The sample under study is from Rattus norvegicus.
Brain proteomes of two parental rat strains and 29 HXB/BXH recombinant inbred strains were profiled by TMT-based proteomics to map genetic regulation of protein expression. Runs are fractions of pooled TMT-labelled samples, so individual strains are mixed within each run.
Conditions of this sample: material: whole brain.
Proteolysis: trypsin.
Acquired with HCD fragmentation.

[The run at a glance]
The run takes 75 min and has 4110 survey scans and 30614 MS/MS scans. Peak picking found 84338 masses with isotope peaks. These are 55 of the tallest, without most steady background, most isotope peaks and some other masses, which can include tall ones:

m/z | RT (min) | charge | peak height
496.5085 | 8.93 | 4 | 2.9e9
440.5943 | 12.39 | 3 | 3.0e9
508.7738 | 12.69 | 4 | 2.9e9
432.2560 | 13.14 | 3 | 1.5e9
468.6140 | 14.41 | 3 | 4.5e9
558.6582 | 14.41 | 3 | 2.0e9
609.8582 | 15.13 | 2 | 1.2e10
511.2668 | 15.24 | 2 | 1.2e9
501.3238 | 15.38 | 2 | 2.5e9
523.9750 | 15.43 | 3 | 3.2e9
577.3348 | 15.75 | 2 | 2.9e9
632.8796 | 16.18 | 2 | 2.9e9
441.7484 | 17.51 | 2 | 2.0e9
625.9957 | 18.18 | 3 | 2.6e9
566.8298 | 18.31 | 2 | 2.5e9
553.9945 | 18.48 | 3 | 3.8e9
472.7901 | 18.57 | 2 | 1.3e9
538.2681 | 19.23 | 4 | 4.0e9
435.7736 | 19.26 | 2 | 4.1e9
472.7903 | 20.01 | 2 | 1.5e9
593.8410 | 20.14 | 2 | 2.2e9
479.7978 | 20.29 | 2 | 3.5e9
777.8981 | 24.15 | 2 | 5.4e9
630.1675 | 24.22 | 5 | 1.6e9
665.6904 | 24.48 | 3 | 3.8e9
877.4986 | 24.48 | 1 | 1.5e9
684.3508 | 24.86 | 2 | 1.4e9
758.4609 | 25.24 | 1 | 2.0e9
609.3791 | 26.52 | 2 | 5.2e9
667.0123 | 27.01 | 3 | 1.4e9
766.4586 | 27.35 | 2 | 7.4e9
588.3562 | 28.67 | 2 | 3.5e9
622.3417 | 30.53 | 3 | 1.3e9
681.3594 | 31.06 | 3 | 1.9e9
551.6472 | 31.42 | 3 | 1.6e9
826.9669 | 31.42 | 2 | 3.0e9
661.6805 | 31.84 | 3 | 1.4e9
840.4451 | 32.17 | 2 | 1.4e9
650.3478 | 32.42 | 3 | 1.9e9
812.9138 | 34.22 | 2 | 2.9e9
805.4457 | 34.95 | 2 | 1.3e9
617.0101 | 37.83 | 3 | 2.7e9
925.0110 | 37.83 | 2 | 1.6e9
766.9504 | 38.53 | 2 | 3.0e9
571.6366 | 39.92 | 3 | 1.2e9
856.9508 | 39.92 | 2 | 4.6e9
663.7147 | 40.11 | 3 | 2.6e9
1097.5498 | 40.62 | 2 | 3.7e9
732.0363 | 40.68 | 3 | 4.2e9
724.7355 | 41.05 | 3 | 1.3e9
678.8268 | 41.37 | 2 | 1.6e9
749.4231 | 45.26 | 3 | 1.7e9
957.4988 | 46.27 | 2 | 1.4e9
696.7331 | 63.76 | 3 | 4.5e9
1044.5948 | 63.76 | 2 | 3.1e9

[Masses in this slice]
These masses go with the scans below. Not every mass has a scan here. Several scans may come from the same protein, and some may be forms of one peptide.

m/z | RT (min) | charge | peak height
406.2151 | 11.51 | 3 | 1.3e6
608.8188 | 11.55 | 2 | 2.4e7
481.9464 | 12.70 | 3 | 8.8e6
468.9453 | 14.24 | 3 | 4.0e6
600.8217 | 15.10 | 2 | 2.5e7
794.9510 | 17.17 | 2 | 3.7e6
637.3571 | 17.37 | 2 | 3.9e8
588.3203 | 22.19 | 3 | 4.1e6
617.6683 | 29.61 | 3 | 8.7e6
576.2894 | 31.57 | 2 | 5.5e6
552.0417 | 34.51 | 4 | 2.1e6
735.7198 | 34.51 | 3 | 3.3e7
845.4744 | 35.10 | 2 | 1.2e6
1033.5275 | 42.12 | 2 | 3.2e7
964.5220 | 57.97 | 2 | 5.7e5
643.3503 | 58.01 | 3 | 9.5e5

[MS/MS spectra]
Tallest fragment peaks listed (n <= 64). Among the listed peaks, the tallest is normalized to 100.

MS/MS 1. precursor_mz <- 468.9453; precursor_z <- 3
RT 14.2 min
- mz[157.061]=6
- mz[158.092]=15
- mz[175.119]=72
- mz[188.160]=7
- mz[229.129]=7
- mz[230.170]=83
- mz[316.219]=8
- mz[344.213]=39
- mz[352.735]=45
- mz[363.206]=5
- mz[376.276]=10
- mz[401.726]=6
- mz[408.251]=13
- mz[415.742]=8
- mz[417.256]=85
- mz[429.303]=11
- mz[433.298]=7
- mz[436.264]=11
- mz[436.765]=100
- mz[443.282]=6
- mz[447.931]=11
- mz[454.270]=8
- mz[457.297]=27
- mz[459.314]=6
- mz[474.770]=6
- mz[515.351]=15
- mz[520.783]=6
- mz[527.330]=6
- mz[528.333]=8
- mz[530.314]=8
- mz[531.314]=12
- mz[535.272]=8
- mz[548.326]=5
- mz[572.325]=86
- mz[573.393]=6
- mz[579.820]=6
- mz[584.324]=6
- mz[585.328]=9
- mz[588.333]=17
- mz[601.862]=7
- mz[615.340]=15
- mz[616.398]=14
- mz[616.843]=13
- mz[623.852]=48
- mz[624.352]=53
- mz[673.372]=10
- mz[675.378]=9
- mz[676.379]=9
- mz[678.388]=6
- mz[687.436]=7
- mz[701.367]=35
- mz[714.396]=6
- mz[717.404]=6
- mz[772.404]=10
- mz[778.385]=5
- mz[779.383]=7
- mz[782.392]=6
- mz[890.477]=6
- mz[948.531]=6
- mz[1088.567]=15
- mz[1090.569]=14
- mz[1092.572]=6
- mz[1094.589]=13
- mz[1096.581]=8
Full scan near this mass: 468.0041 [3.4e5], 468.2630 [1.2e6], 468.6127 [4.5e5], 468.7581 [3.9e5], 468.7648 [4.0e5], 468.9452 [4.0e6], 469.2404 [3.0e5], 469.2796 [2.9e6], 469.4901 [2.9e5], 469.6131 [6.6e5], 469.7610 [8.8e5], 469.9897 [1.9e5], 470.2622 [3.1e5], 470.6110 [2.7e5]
Peptide call: [TMT6plex]-NIDEATK[TMT6plex]R 0.99
Peaks accounted for:
- mz[157.061]=6 [?]
- mz[158.092]=15 [y1-NH3]
- mz[175.119]=72 [y1]
- mz[188.160]=7 [?]
- mz[229.129]=7 [?]
- mz[230.170]=83 [tag ion]
- mz[316.219]=8 [a1]
- mz[344.213]=39 [b1]
- mz[352.735]=45 [y4++]
- mz[363.206]=5 [?]
- mz[376.276]=10 [?]
- mz[401.726]=6 [?]
- mz[408.251]=13 [y5-H2O++]
- mz[415.742]=8 [?]
- mz[417.256]=85 [y5++]
- mz[429.303]=11 [a2]
- mz[433.298]=7 [?]
- mz[436.264]=11 [?]
- mz[436.765]=100 [?]
- mz[443.282]=6 [?]
- mz[447.931]=11 [?]
- mz[454.270]=8 [?]
- mz[457.297]=27 [b2]
- mz[459.314]=6 [TK[TMT6plex] internal]
- mz[474.770]=6 [y6++]
- mz[515.351]=15 [y2-NH3]
- mz[520.783]=6 [?]
- mz[527.330]=6 [?]
- mz[528.333]=8 [?]
- mz[530.314]=8 [?]
- mz[531.314]=12 [y7++]
- mz[535.272]=8 [?]
- mz[548.326]=5 [?]
- mz[572.325]=86 [b3]
- mz[573.393]=6 [?]
- mz[579.820]=6 [?]
- mz[584.324]=6 [?]
- mz[585.328]=9 [?]
- mz[588.333]=17 [?]
- mz[601.862]=7 [?]
- mz[615.340]=15 [?]
- mz[616.398]=14 [y3-NH3]
- mz[616.843]=13 [?]
- mz[623.852]=48 [?]
- mz[624.352]=53 [?]
- mz[673.372]=10 [a4]
- mz[675.378]=9 [?]
- mz[676.379]=9 [?]
- mz[678.388]=6 [?]
- mz[687.436]=7 [y4-NH3]
- mz[701.367]=35 [b4]
- mz[714.396]=6 [?]
- mz[717.404]=6 [?]
- mz[772.404]=10 [b5]
- mz[778.385]=5 [?]
- mz[779.383]=7 [?]
- mz[782.392]=6 [?]
- mz[890.477]=6 [?]
- mz[948.531]=6 [y6]
- mz[1088.567]=15 [?]
- mz[1090.569]=14 [?]
- mz[1092.572]=6 [?]
- mz[1094.589]=13 [?]
- mz[1096.581]=8 [?]

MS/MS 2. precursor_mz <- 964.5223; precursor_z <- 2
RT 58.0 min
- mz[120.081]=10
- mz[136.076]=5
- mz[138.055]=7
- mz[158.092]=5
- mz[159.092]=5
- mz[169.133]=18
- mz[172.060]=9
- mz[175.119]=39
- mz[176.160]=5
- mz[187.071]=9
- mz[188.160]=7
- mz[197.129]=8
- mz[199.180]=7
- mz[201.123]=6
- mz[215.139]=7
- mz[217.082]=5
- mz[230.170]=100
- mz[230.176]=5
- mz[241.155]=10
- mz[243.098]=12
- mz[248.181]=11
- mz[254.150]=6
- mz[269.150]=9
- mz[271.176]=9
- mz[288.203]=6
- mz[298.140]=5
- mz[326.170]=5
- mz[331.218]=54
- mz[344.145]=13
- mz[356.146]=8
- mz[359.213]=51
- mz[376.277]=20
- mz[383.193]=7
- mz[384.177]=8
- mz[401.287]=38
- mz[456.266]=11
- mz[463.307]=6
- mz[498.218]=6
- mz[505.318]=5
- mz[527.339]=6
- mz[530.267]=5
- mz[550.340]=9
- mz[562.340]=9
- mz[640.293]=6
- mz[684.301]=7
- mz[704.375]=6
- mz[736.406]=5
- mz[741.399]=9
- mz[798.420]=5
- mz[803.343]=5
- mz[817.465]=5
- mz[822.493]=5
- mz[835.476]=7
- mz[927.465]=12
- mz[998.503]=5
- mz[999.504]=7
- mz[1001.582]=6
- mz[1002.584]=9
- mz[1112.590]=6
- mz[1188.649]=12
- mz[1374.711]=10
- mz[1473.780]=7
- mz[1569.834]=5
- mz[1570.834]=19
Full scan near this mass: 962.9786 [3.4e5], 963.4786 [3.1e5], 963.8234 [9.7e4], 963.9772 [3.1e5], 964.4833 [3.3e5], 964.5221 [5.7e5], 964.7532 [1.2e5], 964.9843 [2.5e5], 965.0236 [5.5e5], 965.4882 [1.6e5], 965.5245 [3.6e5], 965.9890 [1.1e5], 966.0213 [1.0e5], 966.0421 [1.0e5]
Peptide call: [TMT6plex]-EPVGEGEALLGMDLLR 0.99
Peaks accounted for:
- mz[120.081]=10 [?]
- mz[136.076]=5 [?]
- mz[138.055]=7 [?]
- mz[158.092]=5 [y1-NH3]
- mz[159.092]=5 [?]
- mz[169.133]=18 [?]
- mz[172.060]=9 [?]
- mz[175.119]=39 [y1]
- mz[176.160]=5 [?]
- mz[187.071]=9 [?]
- mz[188.160]=7 [?]
- mz[197.129]=8 [?]
- mz[199.180]=7 [?]
- mz[201.123]=6 [?]
- mz[215.139]=7 [?]
- mz[217.082]=5 [?]
- mz[230.170]=100 [tag ion]
- mz[230.176]=5 [?]
- mz[241.155]=10 [?]
- mz[243.098]=12 [?]
- mz[248.181]=11 [?]
- mz[254.150]=6 [PVG internal]
- mz[269.150]=9 [?]
- mz[271.176]=9 [y2-NH3]
- mz[288.203]=6 [y2]
- mz[298.140]=5 [?]
- mz[326.170]=5 [?]
- mz[331.218]=54 [a1]
- mz[344.145]=13 [?]
- mz[356.146]=8 [?]
- mz[359.213]=51 [b1]
- mz[376.277]=20 [?]
- mz[383.193]=7 [PVGE internal]
- mz[384.177]=8 [?]
- mz[401.287]=38 [y3]
- mz[456.266]=11 [b2]
- mz[463.307]=6 [?]
- mz[498.218]=6 [?]
- mz[505.318]=5 [?]
- mz[527.339]=6 [a3]
- mz[530.267]=5 [?]
- mz[550.340]=9 [?]
- mz[562.340]=9 [?]
- mz[640.293]=6 [?]
- mz[684.301]=7 [?]
- mz[704.375]=6 [y6]
- mz[736.406]=5 [?]
- mz[741.399]=9 [b5]
- mz[798.420]=5 [b6]
- mz[803.343]=5 [?]
- mz[817.465]=5 [y7]
- mz[822.493]=5 [?]
- mz[835.476]=7 [?]
- mz[927.465]=12 [b7]
- mz[998.503]=5 [b8]
- mz[999.504]=7 [?]
- mz[1001.582]=6 [y9]
- mz[1002.584]=9 [?]
- mz[1112.590]=6 [?]
- mz[1188.649]=12 [?]
- mz[1374.711]=10 [?]
- mz[1473.780]=7 [?]
- mz[1569.834]=5 [y15]
- mz[1570.834]=19 [?]

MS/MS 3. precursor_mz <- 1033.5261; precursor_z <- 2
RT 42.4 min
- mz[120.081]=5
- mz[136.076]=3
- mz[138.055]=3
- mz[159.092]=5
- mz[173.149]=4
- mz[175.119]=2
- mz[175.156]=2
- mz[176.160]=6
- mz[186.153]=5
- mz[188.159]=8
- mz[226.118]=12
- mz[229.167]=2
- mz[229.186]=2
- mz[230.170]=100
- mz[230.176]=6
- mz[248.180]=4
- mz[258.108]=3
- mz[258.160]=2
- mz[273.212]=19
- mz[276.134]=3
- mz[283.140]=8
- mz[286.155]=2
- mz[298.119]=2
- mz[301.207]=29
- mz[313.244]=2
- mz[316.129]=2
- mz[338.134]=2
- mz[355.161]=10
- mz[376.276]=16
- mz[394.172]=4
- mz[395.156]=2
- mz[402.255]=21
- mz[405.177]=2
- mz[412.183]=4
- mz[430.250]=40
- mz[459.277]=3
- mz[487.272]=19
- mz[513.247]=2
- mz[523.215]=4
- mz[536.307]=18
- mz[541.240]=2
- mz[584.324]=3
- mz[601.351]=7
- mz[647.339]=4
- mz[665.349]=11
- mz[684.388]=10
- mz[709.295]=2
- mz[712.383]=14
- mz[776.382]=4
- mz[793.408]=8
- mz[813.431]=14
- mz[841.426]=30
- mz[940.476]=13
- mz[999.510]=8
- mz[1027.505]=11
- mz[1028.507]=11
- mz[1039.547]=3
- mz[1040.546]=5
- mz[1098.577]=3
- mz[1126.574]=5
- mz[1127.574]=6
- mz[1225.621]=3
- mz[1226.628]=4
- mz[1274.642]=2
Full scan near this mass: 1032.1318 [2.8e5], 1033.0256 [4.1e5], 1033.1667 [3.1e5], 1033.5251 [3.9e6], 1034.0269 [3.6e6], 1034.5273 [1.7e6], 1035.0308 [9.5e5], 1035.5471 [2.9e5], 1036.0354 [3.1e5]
Peptide call: [TMT6plex]-AEGPQEWVFQEC[Carbamidomethyl]K[TMT6plex] 0.99
Peaks accounted for:
- mz[120.081]=5 [imm(F)]
- mz[136.076]=3 [?]
- mz[138.055]=3 [?]
- mz[159.092]=5 [imm(W)]
- mz[173.149]=4 [?]
- mz[175.119]=2 [?]
- mz[175.156]=2 [?]
- mz[176.160]=6 [?]
- mz[186.153]=5 [?]
- mz[188.159]=8 [?]
- mz[226.118]=12 [PQ internal]
- mz[229.167]=2 [?]
- mz[229.186]=2 [?]
- mz[230.170]=100 [tag ion]
- mz[230.176]=6 [?]
- mz[248.180]=4 [?]
- mz[258.108]=3 [QE internal]
- mz[258.160]=2 [WV-CO internal]
- mz[273.212]=19 [a1]
- mz[276.134]=3 [FQ internal]
- mz[283.140]=8 [GPQ internal]
- mz[286.155]=2 [WV internal]
- mz[298.119]=2 [EW-H2O internal]
- mz[301.207]=29 [b1]
- mz[313.244]=2 [?]
- mz[316.129]=2 [EW internal]
- mz[338.134]=2 [?]
- mz[355.161]=10 [PQE internal]
- mz[376.276]=16 [y1]
- mz[394.172]=4 [?]
- mz[395.156]=2 [?]
- mz[402.255]=21 [a2]
- mz[405.177]=2 [FQE internal]
- mz[412.183]=4 [EGPQ internal]
- mz[430.250]=40 [b2]
- mz[459.277]=3 [a3]
- mz[487.272]=19 [b3]
- mz[513.247]=2 [?]
- mz[523.215]=4 [?]
- mz[536.307]=18 [y2]
- mz[541.240]=2 [PQEW internal]
- mz[584.324]=3 [b4]
- mz[601.351]=7 [?]
- mz[647.339]=4 [y3-H2O]
- mz[665.349]=11 [y3]
- mz[684.388]=10 [a5]
- mz[709.295]=2 [?]
- mz[712.383]=14 [b5]
- mz[776.382]=4 [y4-NH3]
- mz[793.408]=8 [y4]
- mz[813.431]=14 [a6]
- mz[841.426]=30 [b6]
- mz[940.476]=13 [y5]
- mz[999.510]=8 [a7]
- mz[1027.505]=11 [b7]
- mz[1028.507]=11 [b7 isotope]
- mz[1039.547]=3 [y6]
- mz[1040.546]=5 [?]
- mz[1098.577]=3 [a8]
- mz[1126.574]=5 [b8]
- mz[1127.574]=6 [b8 isotope]
- mz[1225.621]=3 [y7]
- mz[1226.628]=4 [?]
- mz[1274.642]=2 [?]

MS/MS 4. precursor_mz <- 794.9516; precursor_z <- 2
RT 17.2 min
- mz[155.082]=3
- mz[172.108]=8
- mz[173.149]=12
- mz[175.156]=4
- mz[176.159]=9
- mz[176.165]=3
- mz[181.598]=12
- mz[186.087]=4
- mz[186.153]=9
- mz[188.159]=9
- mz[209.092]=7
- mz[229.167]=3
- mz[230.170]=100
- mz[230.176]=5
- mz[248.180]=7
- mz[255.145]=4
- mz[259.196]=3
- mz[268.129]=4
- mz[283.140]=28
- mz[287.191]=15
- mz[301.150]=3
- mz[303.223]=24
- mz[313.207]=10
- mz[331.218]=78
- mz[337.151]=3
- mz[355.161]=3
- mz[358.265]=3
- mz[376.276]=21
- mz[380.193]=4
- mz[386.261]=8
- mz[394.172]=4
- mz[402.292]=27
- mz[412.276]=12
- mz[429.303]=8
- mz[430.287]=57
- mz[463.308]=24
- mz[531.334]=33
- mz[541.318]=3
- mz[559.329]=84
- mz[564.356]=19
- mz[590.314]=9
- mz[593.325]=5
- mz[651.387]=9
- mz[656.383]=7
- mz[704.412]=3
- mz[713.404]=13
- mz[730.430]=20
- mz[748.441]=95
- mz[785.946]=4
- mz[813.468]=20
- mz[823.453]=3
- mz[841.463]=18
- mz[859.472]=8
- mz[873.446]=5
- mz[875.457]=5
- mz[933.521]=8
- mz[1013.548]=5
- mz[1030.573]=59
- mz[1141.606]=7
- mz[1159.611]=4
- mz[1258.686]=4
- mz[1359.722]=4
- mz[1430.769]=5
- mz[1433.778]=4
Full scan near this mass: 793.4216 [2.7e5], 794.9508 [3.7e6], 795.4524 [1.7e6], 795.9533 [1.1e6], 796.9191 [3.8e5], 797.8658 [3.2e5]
Peptide call: [TMT6plex]-TVEPGQPSTSK[TMT6plex] 0.99
Peaks accounted for:
- mz[155.082]=3 [PG internal]
- mz[172.108]=8 [?]
- mz[173.149]=12 [?]
- mz[175.156]=4 [?]
- mz[176.159]=9 [?]
- mz[176.165]=3 [?]
- mz[181.598]=12 [?]
- mz[186.087]=4 [GQ internal]
- mz[186.153]=9 [?]
- mz[188.159]=9 [?]
- mz[209.092]=7 [?]
- mz[229.167]=3 [?]
- mz[230.170]=100 [tag ion]
- mz[230.176]=5 [?]
- mz[248.180]=7 [?]
- mz[255.145]=4 [?]
- mz[259.196]=3 [?]
- mz[268.129]=4 [?]
- mz[283.140]=28 [PGQ internal]
- mz[287.191]=15 [?]
- mz[301.150]=3 [?]
- mz[303.223]=24 [a1]
- mz[313.207]=10 [?]
- mz[331.218]=78 [b1]
- mz[337.151]=3 [?]
- mz[355.161]=3 [?]
- mz[358.265]=3 [y1-H2O]
- mz[376.276]=21 [y1]
- mz[380.193]=4 [PGQP internal]
- mz[386.261]=8 [?]
- mz[394.172]=4 [?]
- mz[402.292]=27 [a2]
- mz[412.276]=12 [b2-H2O]
- mz[429.303]=8 [?]
- mz[430.287]=57 [b2]
- mz[463.308]=24 [y2]
- mz[531.334]=33 [a3]
- mz[541.318]=3 [b3-H2O]
- mz[559.329]=84 [b3]
- mz[564.356]=19 [y3]
- mz[590.314]=9 [?]
- mz[593.325]=5 [?]
- mz[651.387]=9 [y4]
- mz[656.383]=7 [b4]
- mz[704.412]=3 [?]
- mz[713.404]=13 [b5]
- mz[730.430]=20 [y5-H2O]
- mz[748.441]=95 [y5]
- mz[785.946]=4 [p-H2O++]
- mz[813.468]=20 [a6]
- mz[823.453]=3 [b6-H2O]
- mz[841.463]=18 [b6]
- mz[859.472]=8 [y6-NH3]
- mz[873.446]=5 [?]
- mz[875.457]=5 [?]
- mz[933.521]=8 [y7]
- mz[1013.548]=5 [y8-NH3]
- mz[1030.573]=59 [y8]
- mz[1141.606]=7 [y9-H2O]
- mz[1159.611]=4 [y9]
- mz[1258.686]=4 [y10]
- mz[1359.722]=4 [?]
- mz[1430.769]=5 [?]
- mz[1433.778]=4 [?]

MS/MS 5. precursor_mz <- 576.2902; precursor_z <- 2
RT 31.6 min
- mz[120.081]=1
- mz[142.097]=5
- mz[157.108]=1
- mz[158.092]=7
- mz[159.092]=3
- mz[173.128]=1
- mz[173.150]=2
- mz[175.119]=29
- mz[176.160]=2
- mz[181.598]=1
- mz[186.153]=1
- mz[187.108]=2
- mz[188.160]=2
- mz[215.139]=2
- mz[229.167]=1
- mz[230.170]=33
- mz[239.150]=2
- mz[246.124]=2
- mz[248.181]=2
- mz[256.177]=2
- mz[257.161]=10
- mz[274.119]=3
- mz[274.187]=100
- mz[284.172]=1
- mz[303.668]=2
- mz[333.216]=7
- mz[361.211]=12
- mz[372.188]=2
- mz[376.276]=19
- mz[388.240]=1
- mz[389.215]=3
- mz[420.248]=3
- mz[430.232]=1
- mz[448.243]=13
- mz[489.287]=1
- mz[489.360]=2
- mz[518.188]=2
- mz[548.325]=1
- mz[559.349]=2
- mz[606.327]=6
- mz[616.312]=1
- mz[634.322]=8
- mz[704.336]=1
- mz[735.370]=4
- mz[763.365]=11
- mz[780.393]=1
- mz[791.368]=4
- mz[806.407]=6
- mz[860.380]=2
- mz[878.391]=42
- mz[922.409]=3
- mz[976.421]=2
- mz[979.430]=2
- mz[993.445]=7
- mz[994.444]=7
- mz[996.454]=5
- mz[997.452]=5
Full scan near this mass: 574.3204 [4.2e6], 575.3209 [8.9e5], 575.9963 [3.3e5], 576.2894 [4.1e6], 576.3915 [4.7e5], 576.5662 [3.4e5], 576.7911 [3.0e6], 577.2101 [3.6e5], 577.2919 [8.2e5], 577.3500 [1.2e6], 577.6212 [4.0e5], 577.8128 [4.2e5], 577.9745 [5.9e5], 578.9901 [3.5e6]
Peptide call: [TMT6plex]-MSWEDVR 0.99
Peaks accounted for:
- mz[120.081]=1 [?]
- mz[142.097]=5 [?]
- mz[157.108]=1 [y1-H2O]
- mz[158.092]=7 [y1-NH3]
- mz[159.092]=3 [imm(W)]
- mz[173.128]=1 [?]
- mz[173.150]=2 [?]
- mz[175.119]=29 [y1]
- mz[176.160]=2 [?]
- mz[181.598]=1 [?]
- mz[186.153]=1 [?]
- mz[187.108]=2 [?]
- mz[188.160]=2 [?]
- mz[215.139]=2 [?]
- mz[229.167]=1 [?]
- mz[230.170]=33 [tag ion]
- mz[239.150]=2 [?]
- mz[246.124]=2 [SW-CO internal]
- mz[248.181]=2 [?]
- mz[256.177]=2 [y2-H2O]
- mz[257.161]=10 [y2-NH3]
- mz[274.119]=3 [SW internal]
- mz[274.187]=100 [y2]
- mz[284.172]=1 [?]
- mz[303.668]=2 [?]
- mz[333.216]=7 [a1]
- mz[361.211]=12 [b1]
- mz[372.188]=2 [y3-NH3]
- mz[376.276]=19 [?]
- mz[388.240]=1 [?]
- mz[389.215]=3 [y3]
- mz[420.248]=3 [a2]
- mz[430.232]=1 [b2-H2O]
- mz[448.243]=13 [b2]
- mz[489.287]=1 [?]
- mz[489.360]=2 [?]
- mz[518.188]=2 [SWED internal]
- mz[548.325]=1 [?]
- mz[559.349]=2 [?]
- mz[606.327]=6 [a3]
- mz[616.312]=1 [b3-H2O]
- mz[634.322]=8 [b3]
- mz[704.336]=1 [y5]
- mz[735.370]=4 [a4]
- mz[763.365]=11 [b4]
- mz[780.393]=1 [?]
- mz[791.368]=4 [y6]
- mz[806.407]=6 [?]
- mz[860.380]=2 [b5-H2O]
- mz[878.391]=42 [b5]
- mz[922.409]=3 [?]
- mz[976.421]=2 [?]
- mz[979.430]=2 [?]
- mz[993.445]=7 [?]
- mz[994.444]=7 [?]
- mz[996.454]=5 [?]
- mz[997.452]=5 [?]

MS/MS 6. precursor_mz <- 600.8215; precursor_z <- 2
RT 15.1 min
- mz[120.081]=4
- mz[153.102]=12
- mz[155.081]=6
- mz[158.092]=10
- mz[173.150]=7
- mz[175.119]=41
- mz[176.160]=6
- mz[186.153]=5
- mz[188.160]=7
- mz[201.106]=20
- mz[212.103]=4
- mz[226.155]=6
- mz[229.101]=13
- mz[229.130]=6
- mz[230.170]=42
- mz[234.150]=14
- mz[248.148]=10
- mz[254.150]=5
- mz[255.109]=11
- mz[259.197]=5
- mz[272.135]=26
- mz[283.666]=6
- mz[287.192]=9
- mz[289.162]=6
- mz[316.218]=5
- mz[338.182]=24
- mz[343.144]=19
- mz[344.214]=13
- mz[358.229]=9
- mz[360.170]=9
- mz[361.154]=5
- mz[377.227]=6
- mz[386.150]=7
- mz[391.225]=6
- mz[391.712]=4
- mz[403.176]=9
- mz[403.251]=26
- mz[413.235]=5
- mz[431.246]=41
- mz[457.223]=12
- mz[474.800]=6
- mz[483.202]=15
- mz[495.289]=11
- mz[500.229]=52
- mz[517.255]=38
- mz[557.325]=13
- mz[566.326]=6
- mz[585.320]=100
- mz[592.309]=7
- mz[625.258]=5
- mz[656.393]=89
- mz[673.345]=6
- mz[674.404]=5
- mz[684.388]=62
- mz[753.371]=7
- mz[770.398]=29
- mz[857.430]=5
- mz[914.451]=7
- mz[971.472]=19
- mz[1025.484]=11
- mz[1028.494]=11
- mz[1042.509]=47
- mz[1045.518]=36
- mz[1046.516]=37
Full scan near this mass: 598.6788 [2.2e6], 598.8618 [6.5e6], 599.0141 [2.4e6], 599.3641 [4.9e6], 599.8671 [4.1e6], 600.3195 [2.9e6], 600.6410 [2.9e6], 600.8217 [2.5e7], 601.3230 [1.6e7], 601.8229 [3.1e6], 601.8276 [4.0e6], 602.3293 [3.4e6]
Peptide call: [TMT6plex]-GGSPGVPMNR 0.99
Peaks accounted for:
- mz[120.081]=4 [?]
- mz[153.102]=12 [?]
- mz[155.081]=6 [PG internal]
- mz[158.092]=10 [y1-NH3]
- mz[173.150]=7 [?]
- mz[175.119]=41 [y1]
- mz[176.160]=6 [?]
- mz[186.153]=5 [?]
- mz[188.160]=7 [?]
- mz[201.106]=20 [PM-CO internal]
- mz[212.103]=4 [?]
- mz[226.155]=6 [?]
- mz[229.101]=13 [PM internal]
- mz[229.130]=6 [?]
- mz[230.170]=42 [tag ion]
- mz[234.150]=14 [?]
- mz[248.148]=10 [?]
- mz[254.150]=5 [PGV internal]
- mz[255.109]=11 [?]
- mz[259.197]=5 [a1]
- mz[272.135]=26 [y2-NH3]
- mz[283.666]=6 [?]
- mz[287.192]=9 [b1]
- mz[289.162]=6 [y2]
- mz[316.218]=5 [a2]
- mz[338.182]=24 [?]
- mz[343.144]=19 [PMN internal]
- mz[344.214]=13 [b2]
- mz[358.229]=9 [?]
- mz[360.170]=9 [?]
- mz[361.154]=5 [?]
- mz[377.227]=6 [?]
- mz[386.150]=7 [?]
- mz[391.225]=6 [?]
- mz[391.712]=4 [?]
- mz[403.176]=9 [y3-NH3]
- mz[403.251]=26 [a3]
- mz[413.235]=5 [b3-H2O]
- mz[431.246]=41 [b3]
- mz[457.223]=12 [?]
- mz[474.800]=6 [?]
- mz[483.202]=15 [?]
- mz[495.289]=11 [?]
- mz[500.229]=52 [y4-NH3]
- mz[517.255]=38 [y4]
- mz[557.325]=13 [a5]
- mz[566.326]=6 [?]
- mz[585.320]=100 [b5]
- mz[592.309]=7 [p-NH3++]
- mz[625.258]=5 [?]
- mz[656.393]=89 [a6]
- mz[673.345]=6 [y6]
- mz[674.404]=5 [?]
- mz[684.388]=62 [b6]
- mz[753.371]=7 [y7-NH3]
- mz[770.398]=29 [y7]
- mz[857.430]=5 [y8]
- mz[914.451]=7 [y9]
- mz[971.472]=19 [?]
- mz[1025.484]=11 [?]
- mz[1028.494]=11 [?]
- mz[1042.509]=47 [?]
- mz[1045.518]=36 [?]
- mz[1046.516]=37 [?]

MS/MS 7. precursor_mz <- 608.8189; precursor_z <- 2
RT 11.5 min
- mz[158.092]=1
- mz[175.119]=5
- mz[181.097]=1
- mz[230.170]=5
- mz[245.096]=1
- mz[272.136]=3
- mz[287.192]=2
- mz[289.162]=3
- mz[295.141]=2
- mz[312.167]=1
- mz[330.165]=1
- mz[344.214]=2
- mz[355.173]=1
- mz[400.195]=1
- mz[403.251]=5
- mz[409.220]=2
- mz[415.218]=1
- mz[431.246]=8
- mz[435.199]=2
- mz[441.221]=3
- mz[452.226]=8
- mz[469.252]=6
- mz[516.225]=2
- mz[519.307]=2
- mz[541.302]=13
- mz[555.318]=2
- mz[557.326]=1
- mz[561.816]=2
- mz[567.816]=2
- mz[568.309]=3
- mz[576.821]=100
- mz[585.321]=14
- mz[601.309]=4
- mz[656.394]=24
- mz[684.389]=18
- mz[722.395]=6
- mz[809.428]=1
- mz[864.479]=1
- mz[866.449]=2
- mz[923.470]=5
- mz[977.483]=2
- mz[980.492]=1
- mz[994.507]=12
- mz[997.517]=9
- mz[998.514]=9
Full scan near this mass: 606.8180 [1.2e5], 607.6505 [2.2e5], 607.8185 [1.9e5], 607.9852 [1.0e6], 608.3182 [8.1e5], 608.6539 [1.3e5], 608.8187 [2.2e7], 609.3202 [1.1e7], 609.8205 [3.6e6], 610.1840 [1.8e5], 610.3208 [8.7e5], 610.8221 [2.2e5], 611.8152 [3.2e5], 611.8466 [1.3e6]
Compared with scan 6, the neutral mass is about 15.99 Da heavier. The peaks in common include that scan's b1, b2, b3, b5, b6, y1 and y2.
Peptide call: [TMT6plex]-GGSPGVPM[Oxidation]NR 0.99
Peaks accounted for:
- mz[158.092]=1 [y1-NH3]
- mz[175.119]=5 [y1]
- mz[181.097]=1 [?]
- mz[230.170]=5 [tag ion]
- mz[245.096]=1 [?]
- mz[272.136]=3 [y2-NH3]
- mz[287.192]=2 [b1]
- mz[289.162]=3 [y2]
- mz[295.141]=2 [?]
- mz[312.167]=1 [?]
- mz[330.165]=1 [?]
- mz[344.214]=2 [b2]
- mz[355.173]=1 [?]
- mz[400.195]=1 [?]
- mz[403.251]=5 [a3]
- mz[409.220]=2 [?]
- mz[415.218]=1 [?]
- mz[431.246]=8 [b3]
- mz[435.199]=2 [?]
- mz[441.221]=3 [?]
- mz[452.226]=8 [?]
- mz[469.252]=6 [y4-CH4SO]
- mz[516.225]=2 [y4-NH3]
- mz[519.307]=2 [?]
- mz[541.302]=13 [?]
- mz[555.318]=2 [?]
- mz[557.326]=1 [a5]
- mz[561.816]=2 [?]
- mz[567.816]=2 [?]
- mz[568.309]=3 [?]
- mz[576.821]=100 [p-CH4SO++]
- mz[585.321]=14 [b5]
- mz[601.309]=4 [?]
- mz[656.394]=24 [a6]
- mz[684.389]=18 [b6]
- mz[722.395]=6 [y7-CH4SO]
- mz[809.428]=1 [y8-CH4SO]
- mz[864.479]=1 [b8-CH4SO]
- mz[866.449]=2 [y9-CH4SO]
- mz[923.470]=5 [?]
- mz[977.483]=2 [?]
- mz[980.492]=1 [?]
- mz[994.507]=12 [?]
- mz[997.517]=9 [?]
- mz[998.514]=9 [?]

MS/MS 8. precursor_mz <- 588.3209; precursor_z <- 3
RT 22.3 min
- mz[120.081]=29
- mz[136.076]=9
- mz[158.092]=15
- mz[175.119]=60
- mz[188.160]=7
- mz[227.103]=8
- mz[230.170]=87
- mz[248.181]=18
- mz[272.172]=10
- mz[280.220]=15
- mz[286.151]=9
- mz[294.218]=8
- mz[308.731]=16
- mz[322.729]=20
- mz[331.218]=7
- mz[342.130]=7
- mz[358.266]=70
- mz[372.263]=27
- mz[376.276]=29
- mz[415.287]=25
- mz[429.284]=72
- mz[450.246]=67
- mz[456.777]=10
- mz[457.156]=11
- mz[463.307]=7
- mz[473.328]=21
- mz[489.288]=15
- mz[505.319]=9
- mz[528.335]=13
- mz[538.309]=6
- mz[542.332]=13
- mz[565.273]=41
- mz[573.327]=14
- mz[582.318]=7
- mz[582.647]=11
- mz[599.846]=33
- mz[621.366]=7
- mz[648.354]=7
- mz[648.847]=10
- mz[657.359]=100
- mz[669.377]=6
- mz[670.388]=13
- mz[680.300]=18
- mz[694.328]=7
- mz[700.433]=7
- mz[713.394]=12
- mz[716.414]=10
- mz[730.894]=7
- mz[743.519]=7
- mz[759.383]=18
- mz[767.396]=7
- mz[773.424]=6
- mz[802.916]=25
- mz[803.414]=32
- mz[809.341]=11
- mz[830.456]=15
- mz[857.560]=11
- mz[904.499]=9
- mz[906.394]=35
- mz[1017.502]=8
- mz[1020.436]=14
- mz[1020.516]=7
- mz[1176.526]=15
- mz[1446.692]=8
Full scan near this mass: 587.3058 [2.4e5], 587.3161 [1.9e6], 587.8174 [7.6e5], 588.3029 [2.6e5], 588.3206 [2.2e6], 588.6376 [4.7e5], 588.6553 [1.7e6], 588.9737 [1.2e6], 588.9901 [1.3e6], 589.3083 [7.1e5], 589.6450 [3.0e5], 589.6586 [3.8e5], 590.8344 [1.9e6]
Peptide call: [TMT6plex]-K[TMT6plex]GVNPEDDFQR 0.99
Peaks accounted for:
- mz[120.081]=29 [imm(F)]
- mz[136.076]=9 [?]
- mz[158.092]=15 [y1-NH3]
- mz[175.119]=60 [y1]
- mz[188.160]=7 [?]
- mz[227.103]=8 [PE internal]
- mz[230.170]=87 [tag ion]
- mz[248.181]=18 [?]
- mz[272.172]=10 [?]
- mz[280.220]=15 [?]
- mz[286.151]=9 [y2-NH3]
- mz[294.218]=8 [b1++]
- mz[308.731]=16 [?]
- mz[322.729]=20 [b2++]
- mz[331.218]=7 [?]
- mz[342.130]=7 [PED internal]
- mz[358.266]=70 [?]
- mz[372.263]=27 [b3++]
- mz[376.276]=29 [?]
- mz[415.287]=25 [?]
- mz[429.284]=72 [b4++]
- mz[450.246]=67 [y3]
- mz[456.777]=10 [?]
- mz[457.156]=11 [PEDD internal]
- mz[463.307]=7 [?]
- mz[473.328]=21 [?]
- mz[489.288]=15 [?]
- mz[505.319]=9 [?]
- mz[528.335]=13 [?]
- mz[538.309]=6 [?]
- mz[542.332]=13 [b6++]
- mz[565.273]=41 [y4]
- mz[573.327]=14 [?]
- mz[582.318]=7 [p-H2O+++]
- mz[582.647]=11 [p-NH3+++]
- mz[599.846]=33 [b7++]
- mz[621.366]=7 [?]
- mz[648.354]=7 [b8-H2O++]
- mz[648.847]=10 [b8-NH3++]
- mz[657.359]=100 [b8++]
- mz[669.377]=6 [?]
- mz[670.388]=13 [?]
- mz[680.300]=18 [y5]
- mz[694.328]=7 [?]
- mz[700.433]=7 [?]
- mz[713.394]=12 [?]
- mz[716.414]=10 [?]
- mz[730.894]=7 [b9++]
- mz[743.519]=7 [b3]
- mz[759.383]=18 [?]
- mz[767.396]=7 [?]
- mz[773.424]=6 [?]
- mz[802.916]=25 [?]
- mz[803.414]=32 [?]
- mz[809.341]=11 [y6]
- mz[830.456]=15 [?]
- mz[857.560]=11 [b4]
- mz[904.499]=9 [?]
- mz[906.394]=35 [y7]
- mz[1017.502]=8 [?]
- mz[1020.436]=14 [y8]
- mz[1020.516]=7 [?]
- mz[1176.526]=15 [y10]
- mz[1446.692]=8 [?]

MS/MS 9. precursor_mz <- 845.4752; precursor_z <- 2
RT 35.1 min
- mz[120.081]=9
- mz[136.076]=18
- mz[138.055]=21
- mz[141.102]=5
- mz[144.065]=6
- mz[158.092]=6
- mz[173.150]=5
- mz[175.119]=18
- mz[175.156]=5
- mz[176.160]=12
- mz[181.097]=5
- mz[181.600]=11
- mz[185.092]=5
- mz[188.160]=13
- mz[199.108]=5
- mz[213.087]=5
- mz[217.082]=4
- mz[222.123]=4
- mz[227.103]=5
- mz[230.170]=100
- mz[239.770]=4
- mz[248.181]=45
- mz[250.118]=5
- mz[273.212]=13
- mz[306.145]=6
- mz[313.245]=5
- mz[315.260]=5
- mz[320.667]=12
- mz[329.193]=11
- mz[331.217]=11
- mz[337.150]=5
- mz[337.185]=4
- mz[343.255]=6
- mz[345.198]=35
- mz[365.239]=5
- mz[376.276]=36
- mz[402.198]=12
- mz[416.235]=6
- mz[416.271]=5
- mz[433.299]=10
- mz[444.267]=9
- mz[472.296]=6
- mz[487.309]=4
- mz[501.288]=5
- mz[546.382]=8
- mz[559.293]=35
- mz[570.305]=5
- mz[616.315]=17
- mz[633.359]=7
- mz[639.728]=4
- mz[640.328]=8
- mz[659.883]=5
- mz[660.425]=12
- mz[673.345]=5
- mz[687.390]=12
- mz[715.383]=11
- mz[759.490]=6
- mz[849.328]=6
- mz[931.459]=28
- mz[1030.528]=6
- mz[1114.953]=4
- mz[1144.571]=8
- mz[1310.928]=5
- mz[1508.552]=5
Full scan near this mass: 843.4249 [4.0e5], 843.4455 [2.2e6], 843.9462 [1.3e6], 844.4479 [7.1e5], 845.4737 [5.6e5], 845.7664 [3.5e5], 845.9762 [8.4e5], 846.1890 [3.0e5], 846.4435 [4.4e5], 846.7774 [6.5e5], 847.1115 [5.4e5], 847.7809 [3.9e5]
Peptide call: [TMT6plex]-DVDGVTDVNLGK[TMT6plex] 0.99
Peaks accounted for:
- mz[120.081]=9 [?]
- mz[136.076]=18 [?]
- mz[138.055]=21 [?]
- mz[141.102]=5 [?]
- mz[144.065]=6 [?]
- mz[158.092]=6 [?]
- mz[173.150]=5 [?]
- mz[175.119]=18 [?]
- mz[175.156]=5 [?]
- mz[176.160]=12 [?]
- mz[181.097]=5 [?]
- mz[181.600]=11 [?]
- mz[185.092]=5 [?]
- mz[188.160]=13 [?]
- mz[199.108]=5 [?]
- mz[213.087]=5 [?]
- mz[217.082]=4 [?]
- mz[222.123]=4 [?]
- mz[227.103]=5 [?]
- mz[230.170]=100 [tag ion]
- mz[239.770]=4 [?]
- mz[248.181]=45 [?]
- mz[250.118]=5 [?]
- mz[273.212]=13 [?]
- mz[306.145]=6 [?]
- mz[313.245]=5 [?]
- mz[315.260]=5 [?]
- mz[320.667]=12 [?]
- mz[329.193]=11 [?]
- mz[331.217]=11 [?]
- mz[337.150]=5 [?]
- mz[337.185]=4 [?]
- mz[343.255]=6 [?]
- mz[345.198]=35 [b1]
- mz[365.239]=5 [?]
- mz[376.276]=36 [y1]
- mz[402.198]=12 [?]
- mz[416.235]=6 [?]
- mz[416.271]=5 [a2]
- mz[433.299]=10 [y2]
- mz[444.267]=9 [b2]
- mz[472.296]=6 [?]
- mz[487.309]=4 [?]
- mz[501.288]=5 [?]
- mz[546.382]=8 [y3]
- mz[559.293]=35 [b3]
- mz[570.305]=5 [?]
- mz[616.315]=17 [b4]
- mz[633.359]=7 [?]
- mz[639.728]=4 [?]
- mz[640.328]=8 [?]
- mz[659.883]=5 [?]
- mz[660.425]=12 [y4]
- mz[673.345]=5 [?]
- mz[687.390]=12 [a5]
- mz[715.383]=11 [b5]
- mz[759.490]=6 [y5]
- mz[849.328]=6 [?]
- mz[931.459]=28 [b7]
- mz[1030.528]=6 [b8]
- mz[1114.953]=4 [?]
- mz[1144.571]=8 [b9]
- mz[1310.928]=5 [?]
- mz[1508.552]=5 [?]

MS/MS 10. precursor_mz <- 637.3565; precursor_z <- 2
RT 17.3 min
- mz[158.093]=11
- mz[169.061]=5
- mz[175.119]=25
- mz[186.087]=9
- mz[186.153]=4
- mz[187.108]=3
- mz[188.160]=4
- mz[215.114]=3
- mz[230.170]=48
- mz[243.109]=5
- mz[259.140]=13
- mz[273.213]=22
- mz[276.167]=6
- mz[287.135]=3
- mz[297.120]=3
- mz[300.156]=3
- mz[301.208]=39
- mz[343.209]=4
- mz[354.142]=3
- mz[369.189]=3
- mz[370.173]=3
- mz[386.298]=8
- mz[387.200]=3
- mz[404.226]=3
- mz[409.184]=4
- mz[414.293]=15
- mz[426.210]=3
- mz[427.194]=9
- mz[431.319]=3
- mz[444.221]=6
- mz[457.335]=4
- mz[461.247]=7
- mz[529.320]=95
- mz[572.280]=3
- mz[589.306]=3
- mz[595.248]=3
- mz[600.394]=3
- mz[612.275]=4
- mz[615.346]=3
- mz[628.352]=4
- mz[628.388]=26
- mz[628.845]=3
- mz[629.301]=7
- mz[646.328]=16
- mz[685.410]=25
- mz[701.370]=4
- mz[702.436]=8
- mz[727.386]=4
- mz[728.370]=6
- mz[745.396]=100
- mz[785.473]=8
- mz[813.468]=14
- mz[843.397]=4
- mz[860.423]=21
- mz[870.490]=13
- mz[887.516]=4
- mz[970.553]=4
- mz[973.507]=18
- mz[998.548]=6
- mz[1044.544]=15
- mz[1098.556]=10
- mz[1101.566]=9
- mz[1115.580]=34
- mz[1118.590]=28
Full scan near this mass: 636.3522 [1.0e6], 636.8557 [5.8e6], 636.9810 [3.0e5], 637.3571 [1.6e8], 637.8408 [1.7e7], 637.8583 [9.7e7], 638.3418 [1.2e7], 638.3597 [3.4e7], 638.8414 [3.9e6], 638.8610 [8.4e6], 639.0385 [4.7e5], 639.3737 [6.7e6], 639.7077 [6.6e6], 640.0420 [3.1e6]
Peptide call: [TMT6plex]-AIDVGQGQTR 0.99
Peaks accounted for:
- mz[158.093]=11 [y1-NH3]
- mz[169.061]=5 [?]
- mz[175.119]=25 [y1]
- mz[186.087]=9 [GQ internal]
- mz[186.153]=4 [?]
- mz[187.108]=3 [?]
- mz[188.160]=4 [?]
- mz[215.114]=3 [?]
- mz[230.170]=48 [tag ion]
- mz[243.109]=5 [GQG internal]
- mz[259.140]=13 [y2-NH3]
- mz[273.213]=22 [a1]
- mz[276.167]=6 [y2]
- mz[287.135]=3 [GQT internal]
- mz[297.120]=3 [?]
- mz[300.156]=3 [?]
- mz[301.208]=39 [b1]
- mz[343.209]=4 [?]
- mz[354.142]=3 [?]
- mz[369.189]=3 [?]
- mz[370.173]=3 [?]
- mz[386.298]=8 [a2]
- mz[387.200]=3 [y3-NH3]
- mz[404.226]=3 [y3]
- mz[409.184]=4 [?]
- mz[414.293]=15 [b2]
- mz[426.210]=3 [?]
- mz[427.194]=9 [?]
- mz[431.319]=3 [?]
- mz[444.221]=6 [y4-NH3]
- mz[457.335]=4 [?]
- mz[461.247]=7 [y4]
- mz[529.320]=95 [b3]
- mz[572.280]=3 [y5-NH3]
- mz[589.306]=3 [y5]
- mz[595.248]=3 [?]
- mz[600.394]=3 [a4]
- mz[612.275]=4 [?]
- mz[615.346]=3 [?]
- mz[628.352]=4 [p-H2O++]
- mz[628.388]=26 [b4]
- mz[628.845]=3 [p-NH3++]
- mz[629.301]=7 [y6-NH3]
- mz[646.328]=16 [y6]
- mz[685.410]=25 [b5]
- mz[701.370]=4 [?]
- mz[702.436]=8 [?]
- mz[727.386]=4 [y7-H2O]
- mz[728.370]=6 [y7-NH3]
- mz[745.396]=100 [y7]
- mz[785.473]=8 [a6]
- mz[813.468]=14 [b6]
- mz[843.397]=4 [y8-NH3]
- mz[860.423]=21 [y8]
- mz[870.490]=13 [b7]
- mz[887.516]=4 [?]
- mz[970.553]=4 [a8]
- mz[973.507]=18 [y9]
- mz[998.548]=6 [b8]
- mz[1044.544]=15 [?]
- mz[1098.556]=10 [?]
- mz[1101.566]=9 [?]
- mz[1115.580]=34 [?]
- mz[1118.590]=28 [?]

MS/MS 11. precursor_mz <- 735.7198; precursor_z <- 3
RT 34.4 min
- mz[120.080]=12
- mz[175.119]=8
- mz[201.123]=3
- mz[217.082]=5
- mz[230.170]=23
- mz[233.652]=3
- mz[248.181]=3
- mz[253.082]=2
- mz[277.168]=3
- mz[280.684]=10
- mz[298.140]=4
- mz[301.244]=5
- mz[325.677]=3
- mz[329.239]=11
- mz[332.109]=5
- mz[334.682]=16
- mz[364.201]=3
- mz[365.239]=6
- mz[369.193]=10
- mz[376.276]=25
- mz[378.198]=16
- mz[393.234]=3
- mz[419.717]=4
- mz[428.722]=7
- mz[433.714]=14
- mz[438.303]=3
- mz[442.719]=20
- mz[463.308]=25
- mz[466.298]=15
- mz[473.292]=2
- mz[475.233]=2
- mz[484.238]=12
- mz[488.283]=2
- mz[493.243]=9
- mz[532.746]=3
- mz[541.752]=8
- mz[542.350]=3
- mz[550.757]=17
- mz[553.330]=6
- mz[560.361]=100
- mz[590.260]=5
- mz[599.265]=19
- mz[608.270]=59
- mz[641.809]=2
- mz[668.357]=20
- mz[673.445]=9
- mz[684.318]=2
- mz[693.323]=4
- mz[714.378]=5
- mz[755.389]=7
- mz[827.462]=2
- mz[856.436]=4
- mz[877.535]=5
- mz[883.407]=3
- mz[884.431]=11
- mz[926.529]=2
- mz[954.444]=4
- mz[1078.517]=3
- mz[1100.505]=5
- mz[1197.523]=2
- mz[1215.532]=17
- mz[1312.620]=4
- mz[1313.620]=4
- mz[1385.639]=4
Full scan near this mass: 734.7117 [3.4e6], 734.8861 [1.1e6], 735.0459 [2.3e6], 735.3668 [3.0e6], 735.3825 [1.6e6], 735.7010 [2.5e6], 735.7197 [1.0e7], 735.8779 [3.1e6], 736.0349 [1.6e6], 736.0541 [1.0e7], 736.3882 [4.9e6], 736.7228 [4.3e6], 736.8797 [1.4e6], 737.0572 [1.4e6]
Peptide call: [TMT6plex]-VHSDSETDDIGFIPSK[TMT6plex] 0.99
Peaks accounted for:
- mz[120.080]=12 [imm(F)]
- mz[175.119]=8 [?]
- mz[201.123]=3 [?]
- mz[217.082]=5 [SE internal]
- mz[230.170]=23 [tag ion]
- mz[233.652]=3 [b2++]
- mz[248.181]=3 [?]
- mz[253.082]=2 [?]
- mz[277.168]=3 [b3++]
- mz[280.684]=10 [y3++]
- mz[298.140]=4 [?]
- mz[301.244]=5 [a1]
- mz[325.677]=3 [b4-H2O++]
- mz[329.239]=11 [b1]
- mz[332.109]=5 [DSE internal]
- mz[334.682]=16 [b4++]
- mz[364.201]=3 [?]
- mz[365.239]=6 [?]
- mz[369.193]=10 [b5-H2O++]
- mz[376.276]=25 [y1]
- mz[378.198]=16 [b5++]
- mz[393.234]=3 [?]
- mz[419.717]=4 [?]
- mz[428.722]=7 [?]
- mz[433.714]=14 [b6-H2O++]
- mz[438.303]=3 [a2]
- mz[442.719]=20 [b6++]
- mz[463.308]=25 [y2]
- mz[466.298]=15 [b2]
- mz[473.292]=2 [?]
- mz[475.233]=2 [?]
- mz[484.238]=12 [b7-H2O++]
- mz[488.283]=2 [?]
- mz[493.243]=9 [b7++]
- mz[532.746]=3 [?]
- mz[541.752]=8 [b8-H2O++]
- mz[542.350]=3 [y3-H2O]
- mz[550.757]=17 [b8++]
- mz[553.330]=6 [b3]
- mz[560.361]=100 [y3]
- mz[590.260]=5 [?]
- mz[599.265]=19 [b9-H2O++]
- mz[608.270]=59 [b9++]
- mz[641.809]=2 [?]
- mz[668.357]=20 [b4]
- mz[673.445]=9 [y4]
- mz[684.318]=2 [b11-H2O++]
- mz[693.323]=4 [b11++]
- mz[714.378]=5 [?]
- mz[755.389]=7 [b5]
- mz[827.462]=2 [?]
- mz[856.436]=4 [a6]
- mz[877.535]=5 [y6]
- mz[883.407]=3 [?]
- mz[884.431]=11 [b6]
- mz[926.529]=2 [?]
- mz[954.444]=4 [?]
- mz[1078.517]=3 [?]
- mz[1100.505]=5 [b8]
- mz[1197.523]=2 [b9-H2O]
- mz[1215.532]=17 [b9]
- mz[1312.620]=4 [?]
- mz[1313.620]=4 [?]
- mz[1385.639]=4 [b11]

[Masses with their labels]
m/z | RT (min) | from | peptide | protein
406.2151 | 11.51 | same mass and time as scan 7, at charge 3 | [TMT6plex]-GGSPGVPM[Oxidation]NR | Mthfd1l
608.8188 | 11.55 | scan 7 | [TMT6plex]-GGSPGVPM[Oxidation]NR | Mthfd1l
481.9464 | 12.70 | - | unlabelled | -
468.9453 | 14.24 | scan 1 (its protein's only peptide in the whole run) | [TMT6plex]-NIDEATK[TMT6plex]R | Nmt2 (rests on one peptide)
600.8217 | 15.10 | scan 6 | [TMT6plex]-GGSPGVPMNR | Mthfd1l
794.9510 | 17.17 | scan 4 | [TMT6plex]-TVEPGQPSTSK[TMT6plex] | Aven
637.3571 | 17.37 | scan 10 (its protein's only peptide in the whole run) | [TMT6plex]-AIDVGQGQTR | Fah (rests on one peptide)
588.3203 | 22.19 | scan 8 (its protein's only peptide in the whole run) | [TMT6plex]-K[TMT6plex]GVNPEDDFQR | Ebna1bp2 (rests on one peptide)
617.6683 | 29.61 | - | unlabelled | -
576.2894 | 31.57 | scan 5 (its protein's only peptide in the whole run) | [TMT6plex]-MSWEDVR | Hars2 (rests on one peptide)
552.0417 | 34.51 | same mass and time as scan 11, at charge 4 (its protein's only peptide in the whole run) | [TMT6plex]-VHSDSETDDIGFIPSK[TMT6plex] | Dlg4 (rests on one peptide)
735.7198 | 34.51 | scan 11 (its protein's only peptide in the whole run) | [TMT6plex]-VHSDSETDDIGFIPSK[TMT6plex] | Dlg4 (rests on one peptide)
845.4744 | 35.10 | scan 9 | [TMT6plex]-DVDGVTDVNLGK[TMT6plex] | Mthfd1l
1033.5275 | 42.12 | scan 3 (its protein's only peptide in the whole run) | [TMT6plex]-AEGPQEWVFQEC[Carbamidomethyl]K[TMT6plex] | Ide (rests on one peptide)
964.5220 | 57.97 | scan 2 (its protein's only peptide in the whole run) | [TMT6plex]-EPVGEGEALLGMDLLR | Scrn2 (rests on one peptide)
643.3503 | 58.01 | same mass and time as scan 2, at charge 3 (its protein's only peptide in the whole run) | [TMT6plex]-EPVGEGEALLGMDLLR | Scrn2 (rests on one peptide)

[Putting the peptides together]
- Scans 6, 7 and 9: 2 peptides of Monofunctional C1-tetrahydrofolate synthase, mitochondrial (Mthfd1l, B2GUZ3). These scans cover residues 177-188 and 301-310 of its 977 residues.